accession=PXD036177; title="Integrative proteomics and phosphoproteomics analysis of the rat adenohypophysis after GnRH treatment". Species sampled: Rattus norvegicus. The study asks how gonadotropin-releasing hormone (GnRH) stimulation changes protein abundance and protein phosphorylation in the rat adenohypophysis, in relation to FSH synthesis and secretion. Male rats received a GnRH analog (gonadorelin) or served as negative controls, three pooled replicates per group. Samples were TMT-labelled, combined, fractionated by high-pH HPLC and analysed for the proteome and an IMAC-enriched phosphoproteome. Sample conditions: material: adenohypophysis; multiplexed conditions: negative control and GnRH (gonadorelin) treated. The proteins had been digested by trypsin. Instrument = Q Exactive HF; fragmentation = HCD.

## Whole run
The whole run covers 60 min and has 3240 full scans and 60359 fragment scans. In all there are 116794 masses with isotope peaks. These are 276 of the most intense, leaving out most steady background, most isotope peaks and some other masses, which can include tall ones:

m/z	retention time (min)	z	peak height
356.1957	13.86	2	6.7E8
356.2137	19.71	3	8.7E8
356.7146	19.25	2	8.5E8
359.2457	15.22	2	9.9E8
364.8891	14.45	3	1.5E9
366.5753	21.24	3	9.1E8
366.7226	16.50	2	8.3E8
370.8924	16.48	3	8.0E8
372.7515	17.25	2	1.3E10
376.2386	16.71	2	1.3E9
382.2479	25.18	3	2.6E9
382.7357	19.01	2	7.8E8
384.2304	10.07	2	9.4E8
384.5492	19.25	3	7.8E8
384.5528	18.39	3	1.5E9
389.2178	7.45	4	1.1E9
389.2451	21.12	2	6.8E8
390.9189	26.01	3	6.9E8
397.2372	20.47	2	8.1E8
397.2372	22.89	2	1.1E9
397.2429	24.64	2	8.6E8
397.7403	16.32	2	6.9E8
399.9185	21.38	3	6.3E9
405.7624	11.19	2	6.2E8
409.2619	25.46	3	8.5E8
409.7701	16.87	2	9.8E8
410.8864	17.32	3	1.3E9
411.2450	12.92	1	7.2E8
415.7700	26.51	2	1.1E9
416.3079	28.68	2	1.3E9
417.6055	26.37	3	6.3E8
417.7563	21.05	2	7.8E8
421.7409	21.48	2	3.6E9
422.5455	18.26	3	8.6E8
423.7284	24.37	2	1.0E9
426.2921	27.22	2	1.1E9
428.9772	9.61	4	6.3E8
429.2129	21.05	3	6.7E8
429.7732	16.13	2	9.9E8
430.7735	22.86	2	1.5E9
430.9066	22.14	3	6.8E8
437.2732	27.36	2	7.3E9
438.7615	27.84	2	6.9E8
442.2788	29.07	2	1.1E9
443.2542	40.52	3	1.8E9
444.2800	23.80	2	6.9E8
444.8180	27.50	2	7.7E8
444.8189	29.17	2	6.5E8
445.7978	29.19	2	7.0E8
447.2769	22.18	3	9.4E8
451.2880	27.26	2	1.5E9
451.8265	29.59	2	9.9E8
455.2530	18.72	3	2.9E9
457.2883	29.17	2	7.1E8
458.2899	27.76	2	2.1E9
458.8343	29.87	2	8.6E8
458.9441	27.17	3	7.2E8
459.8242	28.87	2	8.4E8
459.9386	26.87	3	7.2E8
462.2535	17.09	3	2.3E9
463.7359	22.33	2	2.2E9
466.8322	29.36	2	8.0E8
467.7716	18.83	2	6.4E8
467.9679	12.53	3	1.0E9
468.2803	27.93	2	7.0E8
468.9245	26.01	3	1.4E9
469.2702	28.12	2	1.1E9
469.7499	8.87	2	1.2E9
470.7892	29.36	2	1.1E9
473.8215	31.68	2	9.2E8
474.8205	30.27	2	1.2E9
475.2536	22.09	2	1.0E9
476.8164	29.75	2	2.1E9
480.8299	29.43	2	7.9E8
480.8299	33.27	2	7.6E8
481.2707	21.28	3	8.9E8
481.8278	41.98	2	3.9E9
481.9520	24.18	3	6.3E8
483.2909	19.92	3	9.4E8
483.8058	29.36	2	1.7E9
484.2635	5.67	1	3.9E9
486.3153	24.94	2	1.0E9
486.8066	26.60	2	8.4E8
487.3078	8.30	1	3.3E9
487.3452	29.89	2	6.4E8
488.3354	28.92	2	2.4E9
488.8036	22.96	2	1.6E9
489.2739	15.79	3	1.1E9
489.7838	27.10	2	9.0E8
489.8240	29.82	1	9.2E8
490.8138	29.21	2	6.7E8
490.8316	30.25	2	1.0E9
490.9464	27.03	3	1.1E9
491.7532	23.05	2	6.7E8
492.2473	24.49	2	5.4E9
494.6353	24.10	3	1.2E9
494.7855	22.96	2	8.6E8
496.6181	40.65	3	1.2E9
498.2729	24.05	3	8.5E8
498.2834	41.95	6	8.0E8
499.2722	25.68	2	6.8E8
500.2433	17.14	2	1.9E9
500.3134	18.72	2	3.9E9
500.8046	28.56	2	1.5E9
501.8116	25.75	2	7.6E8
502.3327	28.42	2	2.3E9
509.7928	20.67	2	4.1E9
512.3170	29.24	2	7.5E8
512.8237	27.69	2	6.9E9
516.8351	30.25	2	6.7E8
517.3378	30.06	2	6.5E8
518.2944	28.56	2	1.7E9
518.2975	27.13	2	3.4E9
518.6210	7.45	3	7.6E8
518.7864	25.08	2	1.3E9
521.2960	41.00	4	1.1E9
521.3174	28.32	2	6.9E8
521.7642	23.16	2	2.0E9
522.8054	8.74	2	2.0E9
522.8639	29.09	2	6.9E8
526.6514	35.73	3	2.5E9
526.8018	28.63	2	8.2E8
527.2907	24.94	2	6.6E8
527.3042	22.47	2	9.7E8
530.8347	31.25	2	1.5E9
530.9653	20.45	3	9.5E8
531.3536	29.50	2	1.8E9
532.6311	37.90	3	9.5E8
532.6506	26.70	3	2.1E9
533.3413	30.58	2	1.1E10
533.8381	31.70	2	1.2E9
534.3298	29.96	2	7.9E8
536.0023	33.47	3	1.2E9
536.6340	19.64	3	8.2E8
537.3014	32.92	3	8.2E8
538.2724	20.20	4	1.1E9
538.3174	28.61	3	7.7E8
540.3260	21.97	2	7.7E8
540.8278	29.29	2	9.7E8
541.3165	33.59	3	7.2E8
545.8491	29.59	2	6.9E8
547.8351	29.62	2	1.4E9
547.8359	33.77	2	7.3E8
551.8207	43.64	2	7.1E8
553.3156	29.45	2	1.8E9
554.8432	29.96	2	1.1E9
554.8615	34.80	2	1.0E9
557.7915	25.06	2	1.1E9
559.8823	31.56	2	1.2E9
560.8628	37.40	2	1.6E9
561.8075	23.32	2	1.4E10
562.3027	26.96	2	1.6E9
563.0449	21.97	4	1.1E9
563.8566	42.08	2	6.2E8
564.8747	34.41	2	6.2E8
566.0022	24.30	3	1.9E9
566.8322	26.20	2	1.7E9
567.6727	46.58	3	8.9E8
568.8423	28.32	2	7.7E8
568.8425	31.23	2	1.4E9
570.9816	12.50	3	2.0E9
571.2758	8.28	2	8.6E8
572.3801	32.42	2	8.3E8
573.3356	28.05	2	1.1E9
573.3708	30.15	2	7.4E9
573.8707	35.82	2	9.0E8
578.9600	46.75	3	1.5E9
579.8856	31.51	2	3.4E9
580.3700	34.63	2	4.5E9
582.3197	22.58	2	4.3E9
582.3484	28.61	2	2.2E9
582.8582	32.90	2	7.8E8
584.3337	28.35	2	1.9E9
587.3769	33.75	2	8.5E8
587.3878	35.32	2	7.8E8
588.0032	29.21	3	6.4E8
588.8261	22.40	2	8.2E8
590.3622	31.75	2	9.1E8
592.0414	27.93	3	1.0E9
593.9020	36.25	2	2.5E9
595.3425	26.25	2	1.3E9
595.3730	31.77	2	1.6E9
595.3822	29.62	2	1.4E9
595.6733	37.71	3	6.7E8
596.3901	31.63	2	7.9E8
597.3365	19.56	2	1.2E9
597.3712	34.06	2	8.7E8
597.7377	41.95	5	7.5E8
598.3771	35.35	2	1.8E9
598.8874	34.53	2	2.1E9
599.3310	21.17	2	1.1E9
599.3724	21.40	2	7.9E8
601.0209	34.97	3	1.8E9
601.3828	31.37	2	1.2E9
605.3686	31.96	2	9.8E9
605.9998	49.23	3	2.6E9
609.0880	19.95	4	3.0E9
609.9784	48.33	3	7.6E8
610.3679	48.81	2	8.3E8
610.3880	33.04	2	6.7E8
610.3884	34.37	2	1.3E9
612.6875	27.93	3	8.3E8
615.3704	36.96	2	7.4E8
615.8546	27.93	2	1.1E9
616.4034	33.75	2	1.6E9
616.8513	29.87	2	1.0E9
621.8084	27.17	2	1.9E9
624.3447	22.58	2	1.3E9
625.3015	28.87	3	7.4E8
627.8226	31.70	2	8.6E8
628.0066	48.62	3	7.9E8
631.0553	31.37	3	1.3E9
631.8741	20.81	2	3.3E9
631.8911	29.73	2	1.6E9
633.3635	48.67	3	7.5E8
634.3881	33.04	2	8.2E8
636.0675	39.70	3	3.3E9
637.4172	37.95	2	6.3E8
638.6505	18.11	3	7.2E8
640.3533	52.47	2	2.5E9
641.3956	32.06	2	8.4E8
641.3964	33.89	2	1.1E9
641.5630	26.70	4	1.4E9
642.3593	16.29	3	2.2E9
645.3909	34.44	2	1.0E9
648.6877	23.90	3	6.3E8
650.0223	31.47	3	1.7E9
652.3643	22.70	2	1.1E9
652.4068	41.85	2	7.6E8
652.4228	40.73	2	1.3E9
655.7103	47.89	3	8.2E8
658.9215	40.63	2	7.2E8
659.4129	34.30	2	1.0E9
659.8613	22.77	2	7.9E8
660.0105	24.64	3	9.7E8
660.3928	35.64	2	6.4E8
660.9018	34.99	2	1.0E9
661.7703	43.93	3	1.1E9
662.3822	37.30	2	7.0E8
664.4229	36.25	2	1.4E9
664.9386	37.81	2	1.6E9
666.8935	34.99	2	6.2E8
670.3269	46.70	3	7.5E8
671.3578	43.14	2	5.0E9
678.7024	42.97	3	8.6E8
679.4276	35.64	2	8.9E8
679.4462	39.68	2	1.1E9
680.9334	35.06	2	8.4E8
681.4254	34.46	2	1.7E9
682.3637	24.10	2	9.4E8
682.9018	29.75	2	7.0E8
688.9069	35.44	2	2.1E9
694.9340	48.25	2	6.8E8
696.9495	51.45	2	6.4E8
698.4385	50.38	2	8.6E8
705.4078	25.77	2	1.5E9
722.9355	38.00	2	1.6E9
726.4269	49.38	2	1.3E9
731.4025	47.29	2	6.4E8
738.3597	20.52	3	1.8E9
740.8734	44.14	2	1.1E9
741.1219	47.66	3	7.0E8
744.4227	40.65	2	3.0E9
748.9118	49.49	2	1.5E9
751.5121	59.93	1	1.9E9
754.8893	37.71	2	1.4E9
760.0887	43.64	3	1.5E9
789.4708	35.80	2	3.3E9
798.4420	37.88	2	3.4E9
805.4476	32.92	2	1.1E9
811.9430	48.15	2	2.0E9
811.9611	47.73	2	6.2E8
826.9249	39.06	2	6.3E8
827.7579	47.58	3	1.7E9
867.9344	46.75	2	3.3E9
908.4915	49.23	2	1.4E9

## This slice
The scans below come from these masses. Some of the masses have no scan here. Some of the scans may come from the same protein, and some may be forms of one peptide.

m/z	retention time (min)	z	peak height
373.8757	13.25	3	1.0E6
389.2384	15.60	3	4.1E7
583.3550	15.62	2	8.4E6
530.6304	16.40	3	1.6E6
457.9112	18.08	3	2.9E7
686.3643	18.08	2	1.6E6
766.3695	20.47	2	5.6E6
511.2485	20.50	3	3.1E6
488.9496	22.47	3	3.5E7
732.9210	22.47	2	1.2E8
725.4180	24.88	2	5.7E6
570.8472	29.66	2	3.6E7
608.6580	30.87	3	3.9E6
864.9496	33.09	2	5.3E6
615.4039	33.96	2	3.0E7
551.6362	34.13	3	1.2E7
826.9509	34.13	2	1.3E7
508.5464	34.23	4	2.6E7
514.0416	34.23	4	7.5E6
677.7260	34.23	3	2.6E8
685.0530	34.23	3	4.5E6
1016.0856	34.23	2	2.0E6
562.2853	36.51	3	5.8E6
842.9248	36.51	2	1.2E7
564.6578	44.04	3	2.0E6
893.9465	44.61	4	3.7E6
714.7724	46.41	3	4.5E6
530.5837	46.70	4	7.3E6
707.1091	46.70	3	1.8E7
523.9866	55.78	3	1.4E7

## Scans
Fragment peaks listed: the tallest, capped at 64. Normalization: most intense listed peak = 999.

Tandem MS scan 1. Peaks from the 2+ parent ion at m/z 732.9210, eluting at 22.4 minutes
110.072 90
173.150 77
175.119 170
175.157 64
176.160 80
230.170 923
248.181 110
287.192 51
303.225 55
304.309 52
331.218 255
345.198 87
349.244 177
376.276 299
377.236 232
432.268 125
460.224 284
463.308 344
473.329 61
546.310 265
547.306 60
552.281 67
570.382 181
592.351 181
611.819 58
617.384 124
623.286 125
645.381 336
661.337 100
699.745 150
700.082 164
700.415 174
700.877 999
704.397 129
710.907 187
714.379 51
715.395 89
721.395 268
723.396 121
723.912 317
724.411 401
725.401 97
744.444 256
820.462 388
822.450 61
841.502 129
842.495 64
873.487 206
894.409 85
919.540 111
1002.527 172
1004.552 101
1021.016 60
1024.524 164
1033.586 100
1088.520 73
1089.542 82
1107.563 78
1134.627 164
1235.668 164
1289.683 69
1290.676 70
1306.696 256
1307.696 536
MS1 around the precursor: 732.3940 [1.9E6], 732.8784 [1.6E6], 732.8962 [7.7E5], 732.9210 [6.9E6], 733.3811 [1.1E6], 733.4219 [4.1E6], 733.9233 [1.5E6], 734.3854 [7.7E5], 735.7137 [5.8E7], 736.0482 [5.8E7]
Peaks accounted for: y1 at 376.276 | y2 at 463.308 | y3 at 592.351 | y4 at 721.395 | y5 at 820.462 | y6 at 919.540 | y7 at 1033.586 | y8 at 1134.627 | b1 at 331.218 | b2 at 432.268 | b3 at 546.310 | b4 at 645.381 | b5 at 744.444 | b6 at 873.487 | b7 at 1002.527 | a1 at 303.225 | a4 at 617.384 | parent-H2O++ at 723.912 | parent-NH3++ at 724.411 | cleaved tag at 230.170
Peptide matches:
1) (+229.16)-TTNVVEESK(+229.16) - 0.99
Apparently also in the isolation window: (+229.16)-DDYPSSPPK(+229.16), charge 2, m/z 732.39; its peaks: b2 at 460.224 | y2 at 473.329 | y3 at 570.382 | b3 at 623.286 | y6 at 841.502 | b6 at 894.409

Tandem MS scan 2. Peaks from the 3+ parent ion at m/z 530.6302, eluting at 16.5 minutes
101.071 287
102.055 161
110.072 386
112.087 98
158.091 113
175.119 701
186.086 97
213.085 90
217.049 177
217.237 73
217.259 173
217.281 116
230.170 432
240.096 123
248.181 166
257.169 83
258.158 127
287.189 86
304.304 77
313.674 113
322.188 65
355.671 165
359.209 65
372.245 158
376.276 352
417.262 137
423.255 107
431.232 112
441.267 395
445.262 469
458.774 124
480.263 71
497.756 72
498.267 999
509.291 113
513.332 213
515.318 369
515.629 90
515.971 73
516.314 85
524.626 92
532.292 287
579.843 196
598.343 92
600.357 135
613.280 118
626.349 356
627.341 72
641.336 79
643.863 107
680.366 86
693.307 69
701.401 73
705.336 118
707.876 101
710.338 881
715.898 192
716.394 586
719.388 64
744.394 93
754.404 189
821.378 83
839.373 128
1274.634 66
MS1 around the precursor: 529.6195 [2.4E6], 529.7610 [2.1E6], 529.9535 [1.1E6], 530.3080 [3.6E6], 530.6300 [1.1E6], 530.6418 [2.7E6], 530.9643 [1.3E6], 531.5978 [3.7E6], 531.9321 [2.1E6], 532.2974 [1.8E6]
Peaks accounted for: y1 at 376.276 | y2 at 513.332 | y2++ at 257.169 | y3 at 600.357 | y4 at 701.401 | b4 at 705.336 | b4-CH4SO at 641.336 | parent-CH4SO+++ at 509.291 | parent-H2O+++ at 524.626 | imm. Q at 101.071 | imm. E at 102.055 | imm. H at 110.072 | cleaved tag at 230.170
Peptide matches:
1) (+229.16)-QM(+15.99)AELATSHK(+229.16) - 0.90

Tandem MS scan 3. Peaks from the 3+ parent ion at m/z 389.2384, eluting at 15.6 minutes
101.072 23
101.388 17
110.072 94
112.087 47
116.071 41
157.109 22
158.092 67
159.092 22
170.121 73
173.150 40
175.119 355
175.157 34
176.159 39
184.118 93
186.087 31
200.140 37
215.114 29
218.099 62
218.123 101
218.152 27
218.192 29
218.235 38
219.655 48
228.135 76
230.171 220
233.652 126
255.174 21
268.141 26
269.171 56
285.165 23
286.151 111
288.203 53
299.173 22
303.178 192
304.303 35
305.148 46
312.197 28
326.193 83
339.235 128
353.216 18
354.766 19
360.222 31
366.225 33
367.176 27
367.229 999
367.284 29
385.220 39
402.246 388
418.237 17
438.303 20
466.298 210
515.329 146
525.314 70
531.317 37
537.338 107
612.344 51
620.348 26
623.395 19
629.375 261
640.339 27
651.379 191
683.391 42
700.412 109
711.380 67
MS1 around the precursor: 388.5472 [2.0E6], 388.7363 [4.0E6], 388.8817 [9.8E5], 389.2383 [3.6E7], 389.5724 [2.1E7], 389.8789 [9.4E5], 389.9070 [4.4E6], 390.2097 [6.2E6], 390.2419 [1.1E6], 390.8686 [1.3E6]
Peaks accounted for: y1 at 175.119 | y2 at 303.178 | y3 at 402.246 | y4 at 515.329 | y5 at 629.375 | y6 at 700.412 | b1 at 367.229 | b1++ at 184.118 | b2 at 466.298 | b2++ at 233.652 | b3 at 537.338 | b3++ at 269.171 | b4 at 651.379 | b4++ at 326.193 | y1-H2O at 157.109 | y1-NH3 at 158.092 | y2-H2O at 285.165 | y2-NH3 at 286.151 | y3-NH3 at 385.220 | y5-NH3 at 612.344 | y6-NH3 at 683.391 | a1 at 339.235 | a2 at 438.303 | internal-AN at 186.087 | internal-NI-CO at 200.140 | internal-NI at 228.135 | internal-ANI at 299.173 | imm. Q at 101.072 | imm. H at 110.072 | imm. R-NH3 at 112.087 | cleaved tag at 230.171
Peptide matches:
1) (+229.16)-HVANIVQR - 0.99

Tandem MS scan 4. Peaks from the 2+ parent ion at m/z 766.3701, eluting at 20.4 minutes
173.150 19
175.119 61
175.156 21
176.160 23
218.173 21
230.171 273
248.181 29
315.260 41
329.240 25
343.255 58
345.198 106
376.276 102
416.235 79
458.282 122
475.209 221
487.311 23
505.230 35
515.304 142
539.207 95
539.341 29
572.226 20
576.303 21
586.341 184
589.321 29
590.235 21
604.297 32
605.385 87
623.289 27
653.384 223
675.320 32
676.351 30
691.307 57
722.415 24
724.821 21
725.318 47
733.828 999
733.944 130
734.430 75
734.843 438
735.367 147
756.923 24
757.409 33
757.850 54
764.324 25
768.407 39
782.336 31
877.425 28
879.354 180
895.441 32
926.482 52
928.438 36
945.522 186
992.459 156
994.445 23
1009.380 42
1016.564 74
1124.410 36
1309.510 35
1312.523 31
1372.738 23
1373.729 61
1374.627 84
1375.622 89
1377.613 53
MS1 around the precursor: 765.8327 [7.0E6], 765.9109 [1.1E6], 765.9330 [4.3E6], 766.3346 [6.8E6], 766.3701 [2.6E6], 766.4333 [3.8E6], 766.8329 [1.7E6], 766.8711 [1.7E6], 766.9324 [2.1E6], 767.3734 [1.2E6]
Peaks accounted for: y1 at 376.276 | y2 at 539.341 | y3 at 653.384 | y4 at 768.407 | y5 at 928.438 | b1 at 345.198 | b2 at 505.230 | b3 at 604.297 | b4 at 764.324 | b5 at 879.354 | a3 at 576.303 | parent-NH3++ at 757.850 | cleaved tag at 230.171
Peptide matches:
1) (+229.16)-DC(+57.02)VC(+57.02)N(+0.98)NYK(+229.16) - 0.99

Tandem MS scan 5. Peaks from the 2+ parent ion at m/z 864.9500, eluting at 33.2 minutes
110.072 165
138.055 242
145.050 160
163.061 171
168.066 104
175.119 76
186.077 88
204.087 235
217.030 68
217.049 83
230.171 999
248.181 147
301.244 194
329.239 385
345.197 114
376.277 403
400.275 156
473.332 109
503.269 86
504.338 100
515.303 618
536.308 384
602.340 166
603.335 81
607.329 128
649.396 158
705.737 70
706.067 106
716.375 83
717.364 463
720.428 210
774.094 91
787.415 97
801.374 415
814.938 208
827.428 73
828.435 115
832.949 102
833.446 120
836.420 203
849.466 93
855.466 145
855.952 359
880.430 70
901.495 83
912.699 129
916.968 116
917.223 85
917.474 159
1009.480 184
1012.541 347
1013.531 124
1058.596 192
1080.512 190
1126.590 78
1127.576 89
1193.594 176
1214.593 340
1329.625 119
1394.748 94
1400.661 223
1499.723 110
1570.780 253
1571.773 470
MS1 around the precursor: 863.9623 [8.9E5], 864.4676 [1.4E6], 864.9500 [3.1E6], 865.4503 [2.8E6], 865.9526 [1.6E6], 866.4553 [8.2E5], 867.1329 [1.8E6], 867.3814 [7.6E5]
Peaks accounted for: y1 at 376.277 | y2 at 536.308 | y3 at 649.396 | y4 at 720.428 | y5 at 849.466 | y6 at 1012.541 | y7 at 1127.576 | y8 at 1214.593 | y9 at 1329.625 | y10 at 1400.661 | b1 at 329.239 | b2 at 400.275 | b3 at 515.303 | b4 at 602.340 | b5 at 717.364 | b6 at 880.430 | b7 at 1009.480 | b8 at 1080.512 | b9 at 1193.594 | a1 at 301.244 | parent-H2O++ at 855.952 | cleaved tag at 230.171
Peptide matches:
1) (+229.16)-VADSDYEAIC(+57.02)K(+229.16) - 0.99

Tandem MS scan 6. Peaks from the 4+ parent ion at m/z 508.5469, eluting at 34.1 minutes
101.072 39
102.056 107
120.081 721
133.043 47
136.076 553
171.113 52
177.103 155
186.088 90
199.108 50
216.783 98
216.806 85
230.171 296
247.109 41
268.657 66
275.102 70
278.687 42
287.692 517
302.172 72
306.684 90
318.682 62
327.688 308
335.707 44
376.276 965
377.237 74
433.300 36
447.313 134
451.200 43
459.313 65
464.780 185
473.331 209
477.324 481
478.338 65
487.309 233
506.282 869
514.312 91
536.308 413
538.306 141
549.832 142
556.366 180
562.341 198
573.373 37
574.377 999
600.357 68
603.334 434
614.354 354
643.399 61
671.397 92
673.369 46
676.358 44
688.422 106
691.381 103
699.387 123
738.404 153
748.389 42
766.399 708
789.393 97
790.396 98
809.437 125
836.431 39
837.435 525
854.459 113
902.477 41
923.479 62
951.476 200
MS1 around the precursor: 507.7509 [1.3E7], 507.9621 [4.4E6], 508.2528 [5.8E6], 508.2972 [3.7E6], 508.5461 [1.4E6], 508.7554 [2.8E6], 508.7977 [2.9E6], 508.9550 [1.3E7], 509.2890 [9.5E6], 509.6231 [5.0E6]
Peaks accounted for: y1 at 376.276 | y2 at 447.313 | y3 at 562.341 | y4 at 691.381 | b4++ at 464.780 | b5++ at 514.312 | b6++ at 549.832 | b7++ at 614.354 | y4-H2O at 673.369 | imm. E at 102.056 | cleaved tag at 230.171
Peptide matches:
1) (+229.16)-EK(+229.16)PDVAEIEDAK(+229.16) - 0.99

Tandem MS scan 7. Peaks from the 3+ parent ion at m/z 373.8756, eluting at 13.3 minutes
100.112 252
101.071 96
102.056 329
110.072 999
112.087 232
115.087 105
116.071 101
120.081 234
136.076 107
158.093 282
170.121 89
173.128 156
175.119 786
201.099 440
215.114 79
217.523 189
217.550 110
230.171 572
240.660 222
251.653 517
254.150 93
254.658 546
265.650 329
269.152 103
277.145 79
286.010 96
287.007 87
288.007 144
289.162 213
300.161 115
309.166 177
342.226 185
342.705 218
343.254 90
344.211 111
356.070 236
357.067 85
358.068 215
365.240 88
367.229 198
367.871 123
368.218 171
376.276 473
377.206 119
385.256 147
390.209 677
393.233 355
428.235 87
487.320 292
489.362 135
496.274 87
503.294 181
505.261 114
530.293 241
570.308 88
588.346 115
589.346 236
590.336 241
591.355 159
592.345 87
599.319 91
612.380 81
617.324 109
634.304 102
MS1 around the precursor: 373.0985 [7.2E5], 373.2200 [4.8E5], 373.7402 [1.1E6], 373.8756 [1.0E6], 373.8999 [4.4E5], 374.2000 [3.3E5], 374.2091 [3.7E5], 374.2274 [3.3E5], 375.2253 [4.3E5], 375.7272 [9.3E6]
Peaks accounted for: y1 at 175.119 | y3 at 289.162 | y4 at 390.209 | y5 at 503.294 | b1 at 393.233 | b2 at 530.293 | b2++ at 265.650 | b3 at 617.324 | b3++ at 309.166 | y1-NH3 at 158.093 | y2-NH3 at 215.114 | b3-H2O at 599.319 | b3-H2O++ at 300.161 | a1 at 365.240 | parent-H2O+++ at 367.871 | imm. H at 110.072 | imm. R-NH3 at 112.087 | imm. Y at 136.076 | cleaved tag at 230.171
Peptide matches:
1) (+229.16)-YHSLTGGR - 0.99

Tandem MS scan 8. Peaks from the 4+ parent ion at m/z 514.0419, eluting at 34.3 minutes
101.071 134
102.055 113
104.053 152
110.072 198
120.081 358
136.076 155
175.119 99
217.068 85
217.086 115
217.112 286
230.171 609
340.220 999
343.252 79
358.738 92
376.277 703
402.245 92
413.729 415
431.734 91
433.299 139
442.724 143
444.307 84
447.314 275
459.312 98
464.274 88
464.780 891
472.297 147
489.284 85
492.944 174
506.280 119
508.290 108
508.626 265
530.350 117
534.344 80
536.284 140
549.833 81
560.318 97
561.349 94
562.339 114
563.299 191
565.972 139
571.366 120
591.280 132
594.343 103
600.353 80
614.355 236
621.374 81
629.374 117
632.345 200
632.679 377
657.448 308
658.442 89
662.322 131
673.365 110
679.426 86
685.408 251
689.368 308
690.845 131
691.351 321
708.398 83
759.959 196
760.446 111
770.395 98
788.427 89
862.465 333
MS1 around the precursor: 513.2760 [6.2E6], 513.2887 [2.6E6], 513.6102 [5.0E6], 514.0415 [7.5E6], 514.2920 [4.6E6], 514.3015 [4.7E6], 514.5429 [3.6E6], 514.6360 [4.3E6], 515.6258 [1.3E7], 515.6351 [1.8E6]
Compared with scan 6, this peptide measures about 21.98 Da heavier. Recurring here: that scan's b4++, b6++, b7++, y1, y2 and y3.
Peaks accounted for: y1 at 376.277 | y2 at 447.314 | y3 at 562.339 | y5++ at 413.729 | y8++ at 563.299 | b2++ at 358.738 | b4++ at 464.780 | b6++ at 549.833 | b7++ at 614.355 | imm. E at 102.055 | cleaved tag at 230.171
Peptide matches:
1) (+229.16)-EK(+229.16)PDVAEIEDAK(+229.16) with a sodium ion in place of a proton (+21.982 Da) (unlocalised) - 0.90

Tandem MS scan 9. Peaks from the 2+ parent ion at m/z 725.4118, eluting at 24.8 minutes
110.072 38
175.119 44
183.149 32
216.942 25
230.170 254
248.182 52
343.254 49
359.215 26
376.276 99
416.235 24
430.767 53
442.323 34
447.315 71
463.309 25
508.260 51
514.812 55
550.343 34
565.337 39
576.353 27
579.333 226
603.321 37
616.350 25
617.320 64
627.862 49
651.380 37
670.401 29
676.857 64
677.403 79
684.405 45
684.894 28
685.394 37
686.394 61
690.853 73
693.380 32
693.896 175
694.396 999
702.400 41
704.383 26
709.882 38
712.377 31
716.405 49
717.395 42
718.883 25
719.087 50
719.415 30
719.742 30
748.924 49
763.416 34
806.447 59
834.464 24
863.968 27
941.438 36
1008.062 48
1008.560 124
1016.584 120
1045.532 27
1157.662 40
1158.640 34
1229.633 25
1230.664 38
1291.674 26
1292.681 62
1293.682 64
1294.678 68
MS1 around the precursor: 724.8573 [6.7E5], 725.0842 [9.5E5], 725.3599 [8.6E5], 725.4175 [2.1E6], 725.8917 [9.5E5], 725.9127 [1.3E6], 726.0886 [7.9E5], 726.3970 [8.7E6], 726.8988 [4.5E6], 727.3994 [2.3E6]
Peaks accounted for: y1 at 376.276 | y2 at 463.309 | y3 at 550.343 | y5 at 834.464 | b2 at 416.235 | b4 at 616.350 | b5 at 763.416 | y7-H2O at 1016.584 | parent-H2O++ at 716.405 | imm. H at 110.072 | cleaved tag at 230.170
Peptide matches:
1) (+229.16)-GESLFHSSK(+229.16) - 0.90

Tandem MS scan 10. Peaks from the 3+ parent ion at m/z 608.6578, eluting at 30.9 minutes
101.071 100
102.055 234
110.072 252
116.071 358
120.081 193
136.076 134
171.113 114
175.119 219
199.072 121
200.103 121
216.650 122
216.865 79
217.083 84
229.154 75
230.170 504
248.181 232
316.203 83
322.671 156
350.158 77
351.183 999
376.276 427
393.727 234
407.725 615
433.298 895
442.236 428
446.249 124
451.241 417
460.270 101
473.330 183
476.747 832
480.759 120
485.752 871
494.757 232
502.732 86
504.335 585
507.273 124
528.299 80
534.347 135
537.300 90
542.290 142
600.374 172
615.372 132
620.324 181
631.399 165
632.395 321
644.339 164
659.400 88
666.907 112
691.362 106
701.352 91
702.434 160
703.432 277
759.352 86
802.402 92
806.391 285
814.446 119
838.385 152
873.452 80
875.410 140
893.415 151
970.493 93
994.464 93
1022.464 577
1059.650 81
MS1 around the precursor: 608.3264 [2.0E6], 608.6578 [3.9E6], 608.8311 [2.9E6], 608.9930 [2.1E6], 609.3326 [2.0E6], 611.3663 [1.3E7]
Peaks accounted for: y1 at 376.276 | y2 at 433.298 | y3 at 504.335 | y4 at 632.395 | y5 at 703.432 | b3 at 620.324 | b4 at 691.362 | b5 at 806.391 | b6 at 893.415 | b7 at 1022.464 | y4-NH3 at 615.372 | b6-H2O at 875.410 | a7 at 994.464 | imm. Q at 101.071 | imm. E at 102.055 | imm. F at 120.081 | cleaved tag at 230.170
Peptide matches:
1) (+229.16)-FNEADSEVAQAGK(+229.16) - 0.99

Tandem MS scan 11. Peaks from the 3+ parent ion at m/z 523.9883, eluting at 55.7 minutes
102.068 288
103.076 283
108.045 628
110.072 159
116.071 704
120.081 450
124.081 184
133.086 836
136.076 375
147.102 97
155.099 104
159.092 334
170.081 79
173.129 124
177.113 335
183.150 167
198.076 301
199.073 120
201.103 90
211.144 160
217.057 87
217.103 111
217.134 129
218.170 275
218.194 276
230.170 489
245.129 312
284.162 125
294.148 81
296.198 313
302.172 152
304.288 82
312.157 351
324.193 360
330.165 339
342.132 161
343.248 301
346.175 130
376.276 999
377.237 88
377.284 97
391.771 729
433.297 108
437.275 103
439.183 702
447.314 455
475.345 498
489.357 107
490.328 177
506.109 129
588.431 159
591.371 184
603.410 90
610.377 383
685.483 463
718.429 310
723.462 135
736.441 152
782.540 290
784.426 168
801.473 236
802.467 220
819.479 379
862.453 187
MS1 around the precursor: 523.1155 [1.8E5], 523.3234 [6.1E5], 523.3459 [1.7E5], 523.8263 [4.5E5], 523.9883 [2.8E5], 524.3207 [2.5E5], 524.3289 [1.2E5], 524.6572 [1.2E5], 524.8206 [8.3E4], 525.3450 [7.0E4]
Peaks accounted for: y1 at 376.276 | y2 at 475.345 | y3 at 588.431 | y4 at 685.483 | y4++ at 343.248 | y5 at 782.540 | y5++ at 391.771 | b3 at 330.165 | y6-H2O++ at 433.297 | b2-H2O at 199.073 | b3-H2O at 312.157 | a3 at 302.172 | internal-PFT at 346.175 | imm. F at 120.081 | cleaved tag at 230.170
Peptide matches:
1) (+42.01)-SSILPFTPPIVK(+229.16) - 0.99

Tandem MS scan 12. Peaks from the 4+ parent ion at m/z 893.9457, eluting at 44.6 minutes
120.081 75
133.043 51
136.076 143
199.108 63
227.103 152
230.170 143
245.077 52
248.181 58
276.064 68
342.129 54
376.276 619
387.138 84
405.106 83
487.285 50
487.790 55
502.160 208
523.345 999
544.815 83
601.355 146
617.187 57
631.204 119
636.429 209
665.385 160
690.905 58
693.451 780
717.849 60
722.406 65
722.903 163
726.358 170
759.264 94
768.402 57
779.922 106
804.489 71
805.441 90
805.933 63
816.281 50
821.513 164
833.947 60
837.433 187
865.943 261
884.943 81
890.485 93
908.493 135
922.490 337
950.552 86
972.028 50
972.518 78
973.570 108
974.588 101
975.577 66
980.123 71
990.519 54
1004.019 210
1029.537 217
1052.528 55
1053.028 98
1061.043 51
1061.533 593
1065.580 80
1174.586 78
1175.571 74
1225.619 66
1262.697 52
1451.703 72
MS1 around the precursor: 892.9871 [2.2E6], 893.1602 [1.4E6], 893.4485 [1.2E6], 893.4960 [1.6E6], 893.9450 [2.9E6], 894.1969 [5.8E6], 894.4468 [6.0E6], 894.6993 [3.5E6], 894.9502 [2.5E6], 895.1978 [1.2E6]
Peaks accounted for: y1 at 376.276 | y2 at 523.345 | y3 at 636.429 | y4 at 693.451 | y5 at 821.513 | y6 at 950.552 | y7 at 1065.580 | y8 at 1225.619 | y10 at 1451.703 | y10++ at 726.358 | b6++ at 544.815 | b7++ at 601.355 | b8++ at 665.385 | b9++ at 722.903 | b10++ at 779.922 | b11++ at 837.433 | b12++ at 865.943 | b13++ at 922.490 | b14++ at 1004.019 | b15++ at 1061.533 | b17++ at 1174.586 | y5-NH3 at 804.489 | y10-NH3++ at 717.849 | b15-H2O++ at 1052.528 | b15-NH3++ at 1053.028 | internal-PE-CO at 199.108 | internal-PE at 227.103 | internal-DE at 245.077 | internal-C(+57.02)D at 276.064 | internal-DPE at 342.129 | internal-EC(+57.02)D at 405.106 | internal-DPEC(+57.02) at 502.160 | internal-PEC(+57.02)DE at 631.204 | internal-PEC(+57.02)DEQ at 759.264 | imm. F at 120.081 | imm. C(cam) at 133.043 | imm. Y at 136.076 | cleaved tag at 230.170
Peptide matches:
1) (+229.16)-M(+15.99)K(+229.16)PEGAIQN(+0.98)NDGLYDPEC(+57.02)DEQGLFK(+229.16) - 0.50
2) (+229.16)-M(+15.99)K(+229.16)PEGAIQNN(+0.98)DGLYDPEC(+57.02)DEQGLFK(+229.16) - 0.45

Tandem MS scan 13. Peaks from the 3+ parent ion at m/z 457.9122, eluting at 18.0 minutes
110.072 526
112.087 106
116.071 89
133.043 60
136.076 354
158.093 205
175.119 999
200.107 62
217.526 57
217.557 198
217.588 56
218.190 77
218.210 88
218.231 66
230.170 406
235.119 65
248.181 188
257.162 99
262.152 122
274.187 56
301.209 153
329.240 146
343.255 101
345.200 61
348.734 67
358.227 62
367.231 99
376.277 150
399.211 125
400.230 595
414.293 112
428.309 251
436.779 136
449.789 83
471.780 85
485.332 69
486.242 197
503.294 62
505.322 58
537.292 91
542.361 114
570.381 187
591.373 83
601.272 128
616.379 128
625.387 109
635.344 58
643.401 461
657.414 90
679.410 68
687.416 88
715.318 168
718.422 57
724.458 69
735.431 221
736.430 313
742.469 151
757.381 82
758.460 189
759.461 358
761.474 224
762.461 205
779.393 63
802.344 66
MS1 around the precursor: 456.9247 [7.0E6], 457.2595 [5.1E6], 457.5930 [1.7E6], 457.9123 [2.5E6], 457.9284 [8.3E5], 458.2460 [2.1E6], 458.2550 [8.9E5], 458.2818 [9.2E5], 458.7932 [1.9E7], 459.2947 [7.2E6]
Peaks accounted for: y1 at 175.119 | y2 at 262.152 | y3 at 399.211 | y3++ at 200.107 | y4 at 486.242 | y5 at 601.272 | y6 at 715.318 | y7 at 802.344 | b1 at 343.255 | b3 at 570.381 | b4 at 657.414 | y1-NH3 at 158.093 | imm. H at 110.072 | imm. R-NH3 at 112.087 | cleaved tag at 230.170
Peptide matches:
1) (+229.16)-LNLSNDSHSR - 0.99

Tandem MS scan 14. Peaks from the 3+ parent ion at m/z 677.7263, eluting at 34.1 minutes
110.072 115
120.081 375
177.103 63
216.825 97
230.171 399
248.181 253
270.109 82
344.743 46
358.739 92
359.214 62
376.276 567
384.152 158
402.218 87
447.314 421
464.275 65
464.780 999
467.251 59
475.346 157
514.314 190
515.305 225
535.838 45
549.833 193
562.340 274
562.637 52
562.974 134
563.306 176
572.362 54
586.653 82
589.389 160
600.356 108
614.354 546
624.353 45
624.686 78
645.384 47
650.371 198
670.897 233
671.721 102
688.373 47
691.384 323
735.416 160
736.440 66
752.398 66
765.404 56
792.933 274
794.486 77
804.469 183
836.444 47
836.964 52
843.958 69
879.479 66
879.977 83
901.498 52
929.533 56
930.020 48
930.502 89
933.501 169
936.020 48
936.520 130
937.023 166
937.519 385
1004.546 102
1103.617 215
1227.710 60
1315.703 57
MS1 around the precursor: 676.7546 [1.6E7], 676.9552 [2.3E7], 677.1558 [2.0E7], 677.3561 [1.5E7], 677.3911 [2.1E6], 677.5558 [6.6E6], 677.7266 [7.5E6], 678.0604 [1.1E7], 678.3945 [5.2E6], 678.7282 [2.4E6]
Same neutral mass as scan 6, in a different charge state and at about the same time. Recurring here: that scan's b4++, b5++, b6++, b7++, y1, y2, y3 and y4.
Peaks accounted for: y1 at 376.276 | y2 at 447.314 | y3 at 562.340 | y4 at 691.384 | y5 at 804.469 | y6 at 933.501 | y7 at 1004.546 | y8 at 1103.617 | y10 at 1315.703 | b1 at 359.214 | b2++ at 358.739 | b4++ at 464.780 | b5++ at 514.314 | b6++ at 549.833 | b7 at 1227.710 | b7++ at 614.354 | b8++ at 670.897 | b9++ at 735.416 | b10++ at 792.933 | parent-H2O+++ at 671.721 | cleaved tag at 230.171
Peptide matches:
1) (+229.16)-EK(+229.16)PDVAEIEDAK(+229.16) - 0.99

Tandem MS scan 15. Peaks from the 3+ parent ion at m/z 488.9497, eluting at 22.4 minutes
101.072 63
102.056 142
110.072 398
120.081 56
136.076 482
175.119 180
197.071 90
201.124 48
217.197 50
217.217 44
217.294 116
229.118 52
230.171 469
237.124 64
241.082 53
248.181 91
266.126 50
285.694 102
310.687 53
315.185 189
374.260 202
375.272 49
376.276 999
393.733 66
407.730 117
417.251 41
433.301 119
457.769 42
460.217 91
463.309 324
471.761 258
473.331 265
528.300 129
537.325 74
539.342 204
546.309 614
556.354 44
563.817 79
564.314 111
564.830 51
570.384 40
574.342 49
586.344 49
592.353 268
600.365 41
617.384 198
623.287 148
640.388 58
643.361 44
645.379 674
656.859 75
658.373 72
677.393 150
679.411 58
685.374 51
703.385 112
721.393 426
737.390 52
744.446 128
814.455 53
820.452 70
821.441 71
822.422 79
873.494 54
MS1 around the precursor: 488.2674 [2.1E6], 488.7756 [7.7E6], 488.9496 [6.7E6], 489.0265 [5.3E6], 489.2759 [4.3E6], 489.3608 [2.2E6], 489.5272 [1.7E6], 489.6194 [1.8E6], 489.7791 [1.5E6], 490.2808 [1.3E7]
The same neutral mass as scan 1, in a different charge state and at about the same time. Shared peaks include that scan's b4, b5, b6, y1, y2, y3, y4 and y5.
Peaks accounted for: y1 at 376.276 | y2 at 463.309 | y3 at 592.353 | y4 at 721.393 | y5 at 820.452 | b3 at 546.309 | b4 at 645.379 | b5 at 744.446 | b6 at 873.494 | y3-H2O at 574.342 | y4-H2O at 703.385 | b3-H2O at 528.300 | a4 at 617.384 | imm. E at 102.056 | cleaved tag at 230.171
Peptide matches:
1) (+229.16)-TTNVVEESK(+229.16) - 0.99

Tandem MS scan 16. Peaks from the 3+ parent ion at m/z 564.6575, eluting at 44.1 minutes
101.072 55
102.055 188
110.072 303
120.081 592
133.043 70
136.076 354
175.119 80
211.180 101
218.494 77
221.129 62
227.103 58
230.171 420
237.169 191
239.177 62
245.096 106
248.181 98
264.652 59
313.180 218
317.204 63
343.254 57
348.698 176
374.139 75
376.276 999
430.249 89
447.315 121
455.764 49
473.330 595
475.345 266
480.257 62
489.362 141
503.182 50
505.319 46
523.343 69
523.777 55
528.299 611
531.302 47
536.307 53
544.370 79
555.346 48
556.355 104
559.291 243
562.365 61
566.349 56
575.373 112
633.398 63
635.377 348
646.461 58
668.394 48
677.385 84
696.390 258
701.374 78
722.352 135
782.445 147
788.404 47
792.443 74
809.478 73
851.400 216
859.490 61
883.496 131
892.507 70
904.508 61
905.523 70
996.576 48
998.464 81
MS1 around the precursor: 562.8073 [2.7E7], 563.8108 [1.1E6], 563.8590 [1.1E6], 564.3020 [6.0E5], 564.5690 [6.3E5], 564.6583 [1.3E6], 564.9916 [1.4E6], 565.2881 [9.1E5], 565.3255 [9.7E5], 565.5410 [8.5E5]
Peaks accounted for: y1 at 376.276 | y2 at 475.345 | y3 at 635.377 | y4 at 782.445 | y5 at 883.496 | y6 at 996.576 | b1 at 317.204 | b3 at 528.299 | b5 at 696.390 | b6 at 809.478 | b6-NH3 at 792.443 | b7-H2O at 892.507 | a5 at 668.394 | imm. F at 120.081 | imm. C(cam) at 133.043 | cleaved tag at 230.171
Peptide matches:
1) (+229.16)-SPNPALTFC(+57.02)VK(+229.16) - 0.99

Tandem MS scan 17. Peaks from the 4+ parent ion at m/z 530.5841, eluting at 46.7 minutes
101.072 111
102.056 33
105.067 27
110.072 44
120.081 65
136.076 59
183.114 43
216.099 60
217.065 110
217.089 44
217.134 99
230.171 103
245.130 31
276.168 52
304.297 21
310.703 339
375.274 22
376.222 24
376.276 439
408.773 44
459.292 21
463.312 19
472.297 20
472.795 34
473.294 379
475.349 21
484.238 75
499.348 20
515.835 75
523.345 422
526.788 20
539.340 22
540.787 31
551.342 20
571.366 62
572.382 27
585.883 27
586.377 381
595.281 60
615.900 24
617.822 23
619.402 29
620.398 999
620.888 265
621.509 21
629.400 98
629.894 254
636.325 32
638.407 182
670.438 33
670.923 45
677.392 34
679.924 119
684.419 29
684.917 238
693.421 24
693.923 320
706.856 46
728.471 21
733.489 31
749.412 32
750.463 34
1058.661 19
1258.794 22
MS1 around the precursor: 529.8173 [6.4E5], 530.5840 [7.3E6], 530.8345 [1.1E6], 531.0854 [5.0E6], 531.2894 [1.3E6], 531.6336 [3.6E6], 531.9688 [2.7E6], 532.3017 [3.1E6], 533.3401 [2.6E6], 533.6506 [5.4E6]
Peaks accounted for: y1 at 376.276 | y2 at 523.345 | y3 at 620.398 | y3++ at 310.703 | y4 at 733.489 | b3++ at 408.773 | b4++ at 473.294 | b5 at 1058.661 | b6++ at 586.377 | b7++ at 629.894 | b8++ at 693.923 | b9++ at 750.463 | b7-H2O++ at 620.888 | b8-H2O++ at 684.917 | internal-SQ at 216.099 | internal-PF-CO at 217.134 | internal-PF at 245.130 | imm. Q at 101.072 | imm. E at 102.056 | imm. F at 120.081 | cleaved tag at 230.171
Peptide matches:
1) (+229.16)-K(+229.16)TQEILSQLPFK(+229.16) - 0.99

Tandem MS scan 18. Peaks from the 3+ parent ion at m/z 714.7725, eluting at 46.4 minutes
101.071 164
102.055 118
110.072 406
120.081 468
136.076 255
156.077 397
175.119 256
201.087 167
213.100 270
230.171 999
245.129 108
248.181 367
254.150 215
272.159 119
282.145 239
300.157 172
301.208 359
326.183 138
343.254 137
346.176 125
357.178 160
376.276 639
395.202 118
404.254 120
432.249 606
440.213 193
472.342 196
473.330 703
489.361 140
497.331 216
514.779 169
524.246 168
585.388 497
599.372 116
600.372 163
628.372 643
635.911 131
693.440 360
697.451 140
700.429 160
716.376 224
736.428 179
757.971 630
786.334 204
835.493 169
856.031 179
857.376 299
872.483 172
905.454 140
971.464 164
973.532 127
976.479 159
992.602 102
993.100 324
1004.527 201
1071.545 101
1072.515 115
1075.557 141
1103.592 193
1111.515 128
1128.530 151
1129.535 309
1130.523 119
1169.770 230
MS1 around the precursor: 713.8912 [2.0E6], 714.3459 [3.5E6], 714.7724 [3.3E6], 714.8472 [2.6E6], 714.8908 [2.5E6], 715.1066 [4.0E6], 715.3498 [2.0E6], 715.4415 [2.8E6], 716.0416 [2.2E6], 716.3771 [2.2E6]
Peaks accounted for: y1 at 376.276 | y2 at 473.330 | y4++ at 472.342 | y6 at 1169.770 | y6++ at 585.388 | y7++ at 635.911 | y9++ at 757.971 | y11++ at 856.031 | b1 at 301.208 | b2 at 432.249 | b4 at 628.372 | b7 at 973.532 | b11++ at 835.493 | a2 at 404.254 | a4 at 600.372 | internal-PFT at 346.176 | internal-PELK(+229.16) at 697.451 | imm. E at 102.055 | imm. F at 120.081 | cleaved tag at 230.171
Peptide matches:
1) (+229.16)-AMPVPFTPELK(+229.16)PK(+229.16) - 0.99

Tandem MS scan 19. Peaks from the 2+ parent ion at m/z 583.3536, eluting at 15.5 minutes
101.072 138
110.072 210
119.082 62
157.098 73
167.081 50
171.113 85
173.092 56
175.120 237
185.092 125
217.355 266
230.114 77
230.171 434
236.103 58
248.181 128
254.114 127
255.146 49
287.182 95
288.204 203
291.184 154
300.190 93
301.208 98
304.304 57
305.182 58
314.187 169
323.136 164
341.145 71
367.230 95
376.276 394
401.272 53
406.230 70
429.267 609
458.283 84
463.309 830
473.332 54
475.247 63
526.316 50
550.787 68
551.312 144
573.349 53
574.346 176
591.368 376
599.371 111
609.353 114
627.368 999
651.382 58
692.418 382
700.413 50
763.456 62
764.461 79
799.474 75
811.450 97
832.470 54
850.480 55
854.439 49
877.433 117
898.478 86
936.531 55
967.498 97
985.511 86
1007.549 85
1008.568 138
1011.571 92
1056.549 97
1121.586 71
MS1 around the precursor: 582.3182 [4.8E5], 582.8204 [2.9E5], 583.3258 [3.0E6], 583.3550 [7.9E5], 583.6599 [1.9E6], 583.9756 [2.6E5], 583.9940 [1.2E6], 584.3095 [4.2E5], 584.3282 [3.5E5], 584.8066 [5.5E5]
Same neutral mass as scan 3, at another charge and at about the same time. Recurring here: scan 3's b1, b4, y1 and y6.
Peaks accounted for: y1 at 175.120 | y6 at 700.413 | y7 at 799.474 | b1 at 367.230 | b4 at 651.382 | b5 at 764.461 | parent-H2O++ at 574.346 | imm. Q at 101.072 | imm. H at 110.072 | cleaved tag at 230.171
Peptide matches:
1) (+229.16)-HVANIVQR - 0.90

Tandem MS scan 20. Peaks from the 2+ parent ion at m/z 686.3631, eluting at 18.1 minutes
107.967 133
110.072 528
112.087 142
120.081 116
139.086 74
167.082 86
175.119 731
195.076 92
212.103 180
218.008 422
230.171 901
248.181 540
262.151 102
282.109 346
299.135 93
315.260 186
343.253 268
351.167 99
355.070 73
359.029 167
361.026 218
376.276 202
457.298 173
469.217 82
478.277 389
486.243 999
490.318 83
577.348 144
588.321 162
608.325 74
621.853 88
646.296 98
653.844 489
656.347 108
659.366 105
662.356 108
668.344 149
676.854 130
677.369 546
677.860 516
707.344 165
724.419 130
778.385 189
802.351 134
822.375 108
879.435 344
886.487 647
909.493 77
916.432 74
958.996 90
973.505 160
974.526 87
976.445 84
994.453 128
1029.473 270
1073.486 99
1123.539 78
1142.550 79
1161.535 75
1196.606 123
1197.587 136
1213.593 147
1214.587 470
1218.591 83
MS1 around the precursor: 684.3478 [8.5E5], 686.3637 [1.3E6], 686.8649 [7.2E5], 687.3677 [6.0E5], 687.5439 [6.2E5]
The same neutral mass as scan 13, in a different charge state and at about the same time. Recurring here: scan 13's b1, y1, y2, y4 and y7.
Peaks accounted for: y1 at 175.119 | y2 at 262.151 | y4 at 486.243 | y7 at 802.351 | y9 at 1029.473 | b1 at 343.253 | b2 at 457.298 | b6 at 886.487 | b7 at 973.505 | y4-NH3 at 469.217 | a1 at 315.260 | parent-NH3++ at 677.860 | imm. H at 110.072 | imm. R-NH3 at 112.087 | cleaved tag at 230.171
Peptide matches:
1) (+229.16)-LNLSNDSHSR - 0.99

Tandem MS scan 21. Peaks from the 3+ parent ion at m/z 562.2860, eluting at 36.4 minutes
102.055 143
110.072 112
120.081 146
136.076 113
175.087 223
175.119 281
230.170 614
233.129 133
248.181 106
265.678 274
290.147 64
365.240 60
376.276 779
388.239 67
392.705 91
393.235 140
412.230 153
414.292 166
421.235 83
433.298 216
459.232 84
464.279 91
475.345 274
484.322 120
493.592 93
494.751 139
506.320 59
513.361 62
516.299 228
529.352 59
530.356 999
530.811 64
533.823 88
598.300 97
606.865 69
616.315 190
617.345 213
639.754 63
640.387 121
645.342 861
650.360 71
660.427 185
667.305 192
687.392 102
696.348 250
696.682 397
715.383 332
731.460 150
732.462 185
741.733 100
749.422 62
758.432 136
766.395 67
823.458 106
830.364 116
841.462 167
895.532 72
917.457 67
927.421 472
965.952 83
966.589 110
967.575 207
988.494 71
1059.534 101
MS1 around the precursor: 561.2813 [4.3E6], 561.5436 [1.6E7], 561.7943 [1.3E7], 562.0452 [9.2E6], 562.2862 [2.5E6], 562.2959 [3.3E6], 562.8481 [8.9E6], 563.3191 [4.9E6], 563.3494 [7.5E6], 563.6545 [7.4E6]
Peaks accounted for: y1 at 175.119 | y2 at 290.147 | y5 at 667.305 | y6 at 830.364 | y7 at 927.421 | b2 at 388.239 | b3 at 516.299 | b4 at 645.342 | b5 at 758.432 | a4 at 617.345 | imm. E at 102.055 | imm. F at 120.081 | imm. Y at 136.076 | cleaved tag at 230.170
Peptide matches:
1) (+229.16)-TGQEIPYTFEDR - 0.99

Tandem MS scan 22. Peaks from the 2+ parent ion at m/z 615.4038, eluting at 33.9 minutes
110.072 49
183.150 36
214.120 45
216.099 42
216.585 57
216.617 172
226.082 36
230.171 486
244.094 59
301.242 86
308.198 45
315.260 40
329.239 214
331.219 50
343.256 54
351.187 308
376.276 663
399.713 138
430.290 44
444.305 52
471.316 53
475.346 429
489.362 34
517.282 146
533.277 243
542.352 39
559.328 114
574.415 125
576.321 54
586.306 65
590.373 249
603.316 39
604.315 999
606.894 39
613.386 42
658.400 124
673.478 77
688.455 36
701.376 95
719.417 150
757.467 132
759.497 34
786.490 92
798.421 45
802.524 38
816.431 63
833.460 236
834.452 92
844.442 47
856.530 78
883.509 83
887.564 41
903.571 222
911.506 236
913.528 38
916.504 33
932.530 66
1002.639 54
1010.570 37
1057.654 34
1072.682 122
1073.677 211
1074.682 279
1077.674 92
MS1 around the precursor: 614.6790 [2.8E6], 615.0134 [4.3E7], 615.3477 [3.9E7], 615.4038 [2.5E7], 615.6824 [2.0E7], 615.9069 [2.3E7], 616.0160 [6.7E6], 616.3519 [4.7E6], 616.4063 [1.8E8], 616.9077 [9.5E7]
Peaks accounted for: y1 at 376.276 | y4 at 688.455 | y5 at 759.497 | y6 at 887.564 | b1 at 343.256 | b2 at 471.316 | b3 at 542.352 | b4 at 613.386 | a1 at 315.260 | parent-NH3++ at 606.894 | cleaved tag at 230.171
Peptide matches:
1) (+229.16)-LQAALQK(+229.16) - 0.90

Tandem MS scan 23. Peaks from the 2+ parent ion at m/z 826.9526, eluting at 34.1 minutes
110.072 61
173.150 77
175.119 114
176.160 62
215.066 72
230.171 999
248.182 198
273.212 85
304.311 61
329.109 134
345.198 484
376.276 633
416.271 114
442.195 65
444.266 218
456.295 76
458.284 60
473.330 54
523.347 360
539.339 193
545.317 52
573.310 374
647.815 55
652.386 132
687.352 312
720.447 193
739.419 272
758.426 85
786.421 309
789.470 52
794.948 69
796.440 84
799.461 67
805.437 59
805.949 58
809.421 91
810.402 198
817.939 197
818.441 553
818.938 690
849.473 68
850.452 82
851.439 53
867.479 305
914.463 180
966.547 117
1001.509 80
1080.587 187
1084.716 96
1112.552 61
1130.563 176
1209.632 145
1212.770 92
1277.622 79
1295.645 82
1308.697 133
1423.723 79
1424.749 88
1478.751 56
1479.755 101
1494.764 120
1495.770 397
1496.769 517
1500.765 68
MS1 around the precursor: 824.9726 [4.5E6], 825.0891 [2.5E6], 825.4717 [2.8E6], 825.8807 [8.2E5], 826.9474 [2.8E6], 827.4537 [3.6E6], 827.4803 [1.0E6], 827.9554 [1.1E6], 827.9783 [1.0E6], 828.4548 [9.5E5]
Peaks accounted for: y1 at 376.276 | y2 at 523.347 | y3 at 652.386 | y4 at 739.419 | y5 at 867.479 | y6 at 966.547 | y7 at 1080.587 | y8 at 1209.632 | y9 at 1308.697 | b1 at 345.198 | b2 at 444.266 | b3 at 573.310 | b4 at 687.352 | b5 at 786.421 | b7 at 1001.509 | b8 at 1130.563 | b9 at 1277.622 | y5-H2O at 849.473 | y5-NH3 at 850.452 | b8-H2O at 1112.552 | a2 at 416.271 | a3 at 545.317 | a5 at 758.426 | parent-H2O++ at 817.939 | parent-NH3++ at 818.441 | cleaved tag at 230.171 | parent-NH3++ isotope at 818.938
Peptide matches:
1) (+229.16)-DVENVQSEFK(+229.16) - 0.99

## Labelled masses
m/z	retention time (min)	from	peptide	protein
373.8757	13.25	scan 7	(+229.16)-YHSLTGGR	Phldb1
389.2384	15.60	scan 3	(+229.16)-HVANIVQR	Trim5
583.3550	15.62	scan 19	(+229.16)-HVANIVQR	Trim5
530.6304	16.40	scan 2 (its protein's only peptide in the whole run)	(+229.16)-QM(+15.99)AELATSHK(+229.16)	Rabep2 (rests on one peptide)
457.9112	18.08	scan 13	(+229.16)-LNLSNDSHSR	Trim5
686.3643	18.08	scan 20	(+229.16)-LNLSNDSHSR	Trim5
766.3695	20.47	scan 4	(+229.16)-DC(+57.02)VC(+57.02)N(+0.98)NYK(+229.16)	Epcam
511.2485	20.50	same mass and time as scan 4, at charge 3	(+229.16)-DC(+57.02)VC(+57.02)N(+0.98)NYK(+229.16)	Epcam
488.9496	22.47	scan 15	(+229.16)-TTNVVEESK(+229.16)	Hmgn5
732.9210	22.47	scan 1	(+229.16)-TTNVVEESK(+229.16)	Hmgn5
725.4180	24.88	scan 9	(+229.16)-GESLFHSSK(+229.16)	Epcam
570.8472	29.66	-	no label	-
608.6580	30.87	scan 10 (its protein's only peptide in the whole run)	(+229.16)-FNEADSEVAQAGK(+229.16)	Trim33 (rests on one peptide)
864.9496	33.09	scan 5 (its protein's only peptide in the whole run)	(+229.16)-VADSDYEAIC(+57.02)K(+229.16)	RCG51764, isoform CRA_e (A6K3C3) (rests on one peptide)
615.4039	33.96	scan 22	(+229.16)-LQAALQK(+229.16)	Trim5
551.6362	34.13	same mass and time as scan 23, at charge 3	(+229.16)-DVENVQSEFK(+229.16)	Trim5
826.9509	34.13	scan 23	(+229.16)-DVENVQSEFK(+229.16)	Trim5
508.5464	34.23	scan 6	(+229.16)-EK(+229.16)PDVAEIEDAK(+229.16)	Hmgn5
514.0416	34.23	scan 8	(+229.16)-EK(+229.16)PDVAEIEDAK(+229.16) and a sodium ion in place of a proton (+21.982 Da), position not fixed by the fragments	Hmgn5
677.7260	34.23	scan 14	(+229.16)-EK(+229.16)PDVAEIEDAK(+229.16)	Hmgn5
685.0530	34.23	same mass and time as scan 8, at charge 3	(+229.16)-EK(+229.16)PDVAEIEDAK(+229.16) plus a sodium ion in place of a proton (+21.982 Da), site not determined	Hmgn5
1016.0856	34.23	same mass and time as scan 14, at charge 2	(+229.16)-EK(+229.16)PDVAEIEDAK(+229.16)	Hmgn5
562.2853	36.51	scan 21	(+229.16)-TGQEIPYTFEDR	Shmt2
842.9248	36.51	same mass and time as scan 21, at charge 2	(+229.16)-TGQEIPYTFEDR	Shmt2
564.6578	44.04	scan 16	(+229.16)-SPNPALTFC(+57.02)VK(+229.16)	Phldb1
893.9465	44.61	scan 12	(+229.16)-M(+15.99)K(+229.16)PEGAIQN(+0.98)NDGLYDPEC(+57.02)DEQGLFK(+229.16) (site uncertain)	Epcam
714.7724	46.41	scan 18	(+229.16)-AMPVPFTPELK(+229.16)PK(+229.16)	Hmgn5
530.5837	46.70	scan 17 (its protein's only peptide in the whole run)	(+229.16)-K(+229.16)TQEILSQLPFK(+229.16)	Glrx (rests on one peptide)
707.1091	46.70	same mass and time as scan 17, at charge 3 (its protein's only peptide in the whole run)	(+229.16)-K(+229.16)TQEILSQLPFK(+229.16)	Glrx (rests on one peptide)
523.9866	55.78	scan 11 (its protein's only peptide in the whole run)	(+42.01)-SSILPFTPPIVK(+229.16)	Smad3 (rests on one peptide)

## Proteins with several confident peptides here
- Scans 1, 6, 8, 14, 15 and 18: 3 peptides of High mobility group nucleosome-binding domain-containing protein 5 (Hmgn5, B4F777). These scans cover residues 23-35, 45-53 and 159-170 of its 429 residues.
- Scans 3, 13, 19, 20, 22 and 23: 4 peptides of Similar to 9230105E10Rik protein (Trim5, F7FKX1). These scans cover residues 72-79, 143-149, 178-187 and 395-404 of its 511 residues.
- Scans 4, 9 and 12: 3 peptides of Epithelial cell adhesion molecule (Epcam, O55159). These scans cover residues 26-33, 82-106 and 222-230 of its 315 residues.
- Scans 7 and 16: 2 peptides of Pleckstrin homology-like domain family B member 1 (Phldb1, Q63312). These scans cover residues 391-398 and 786-796 of its 831 residues.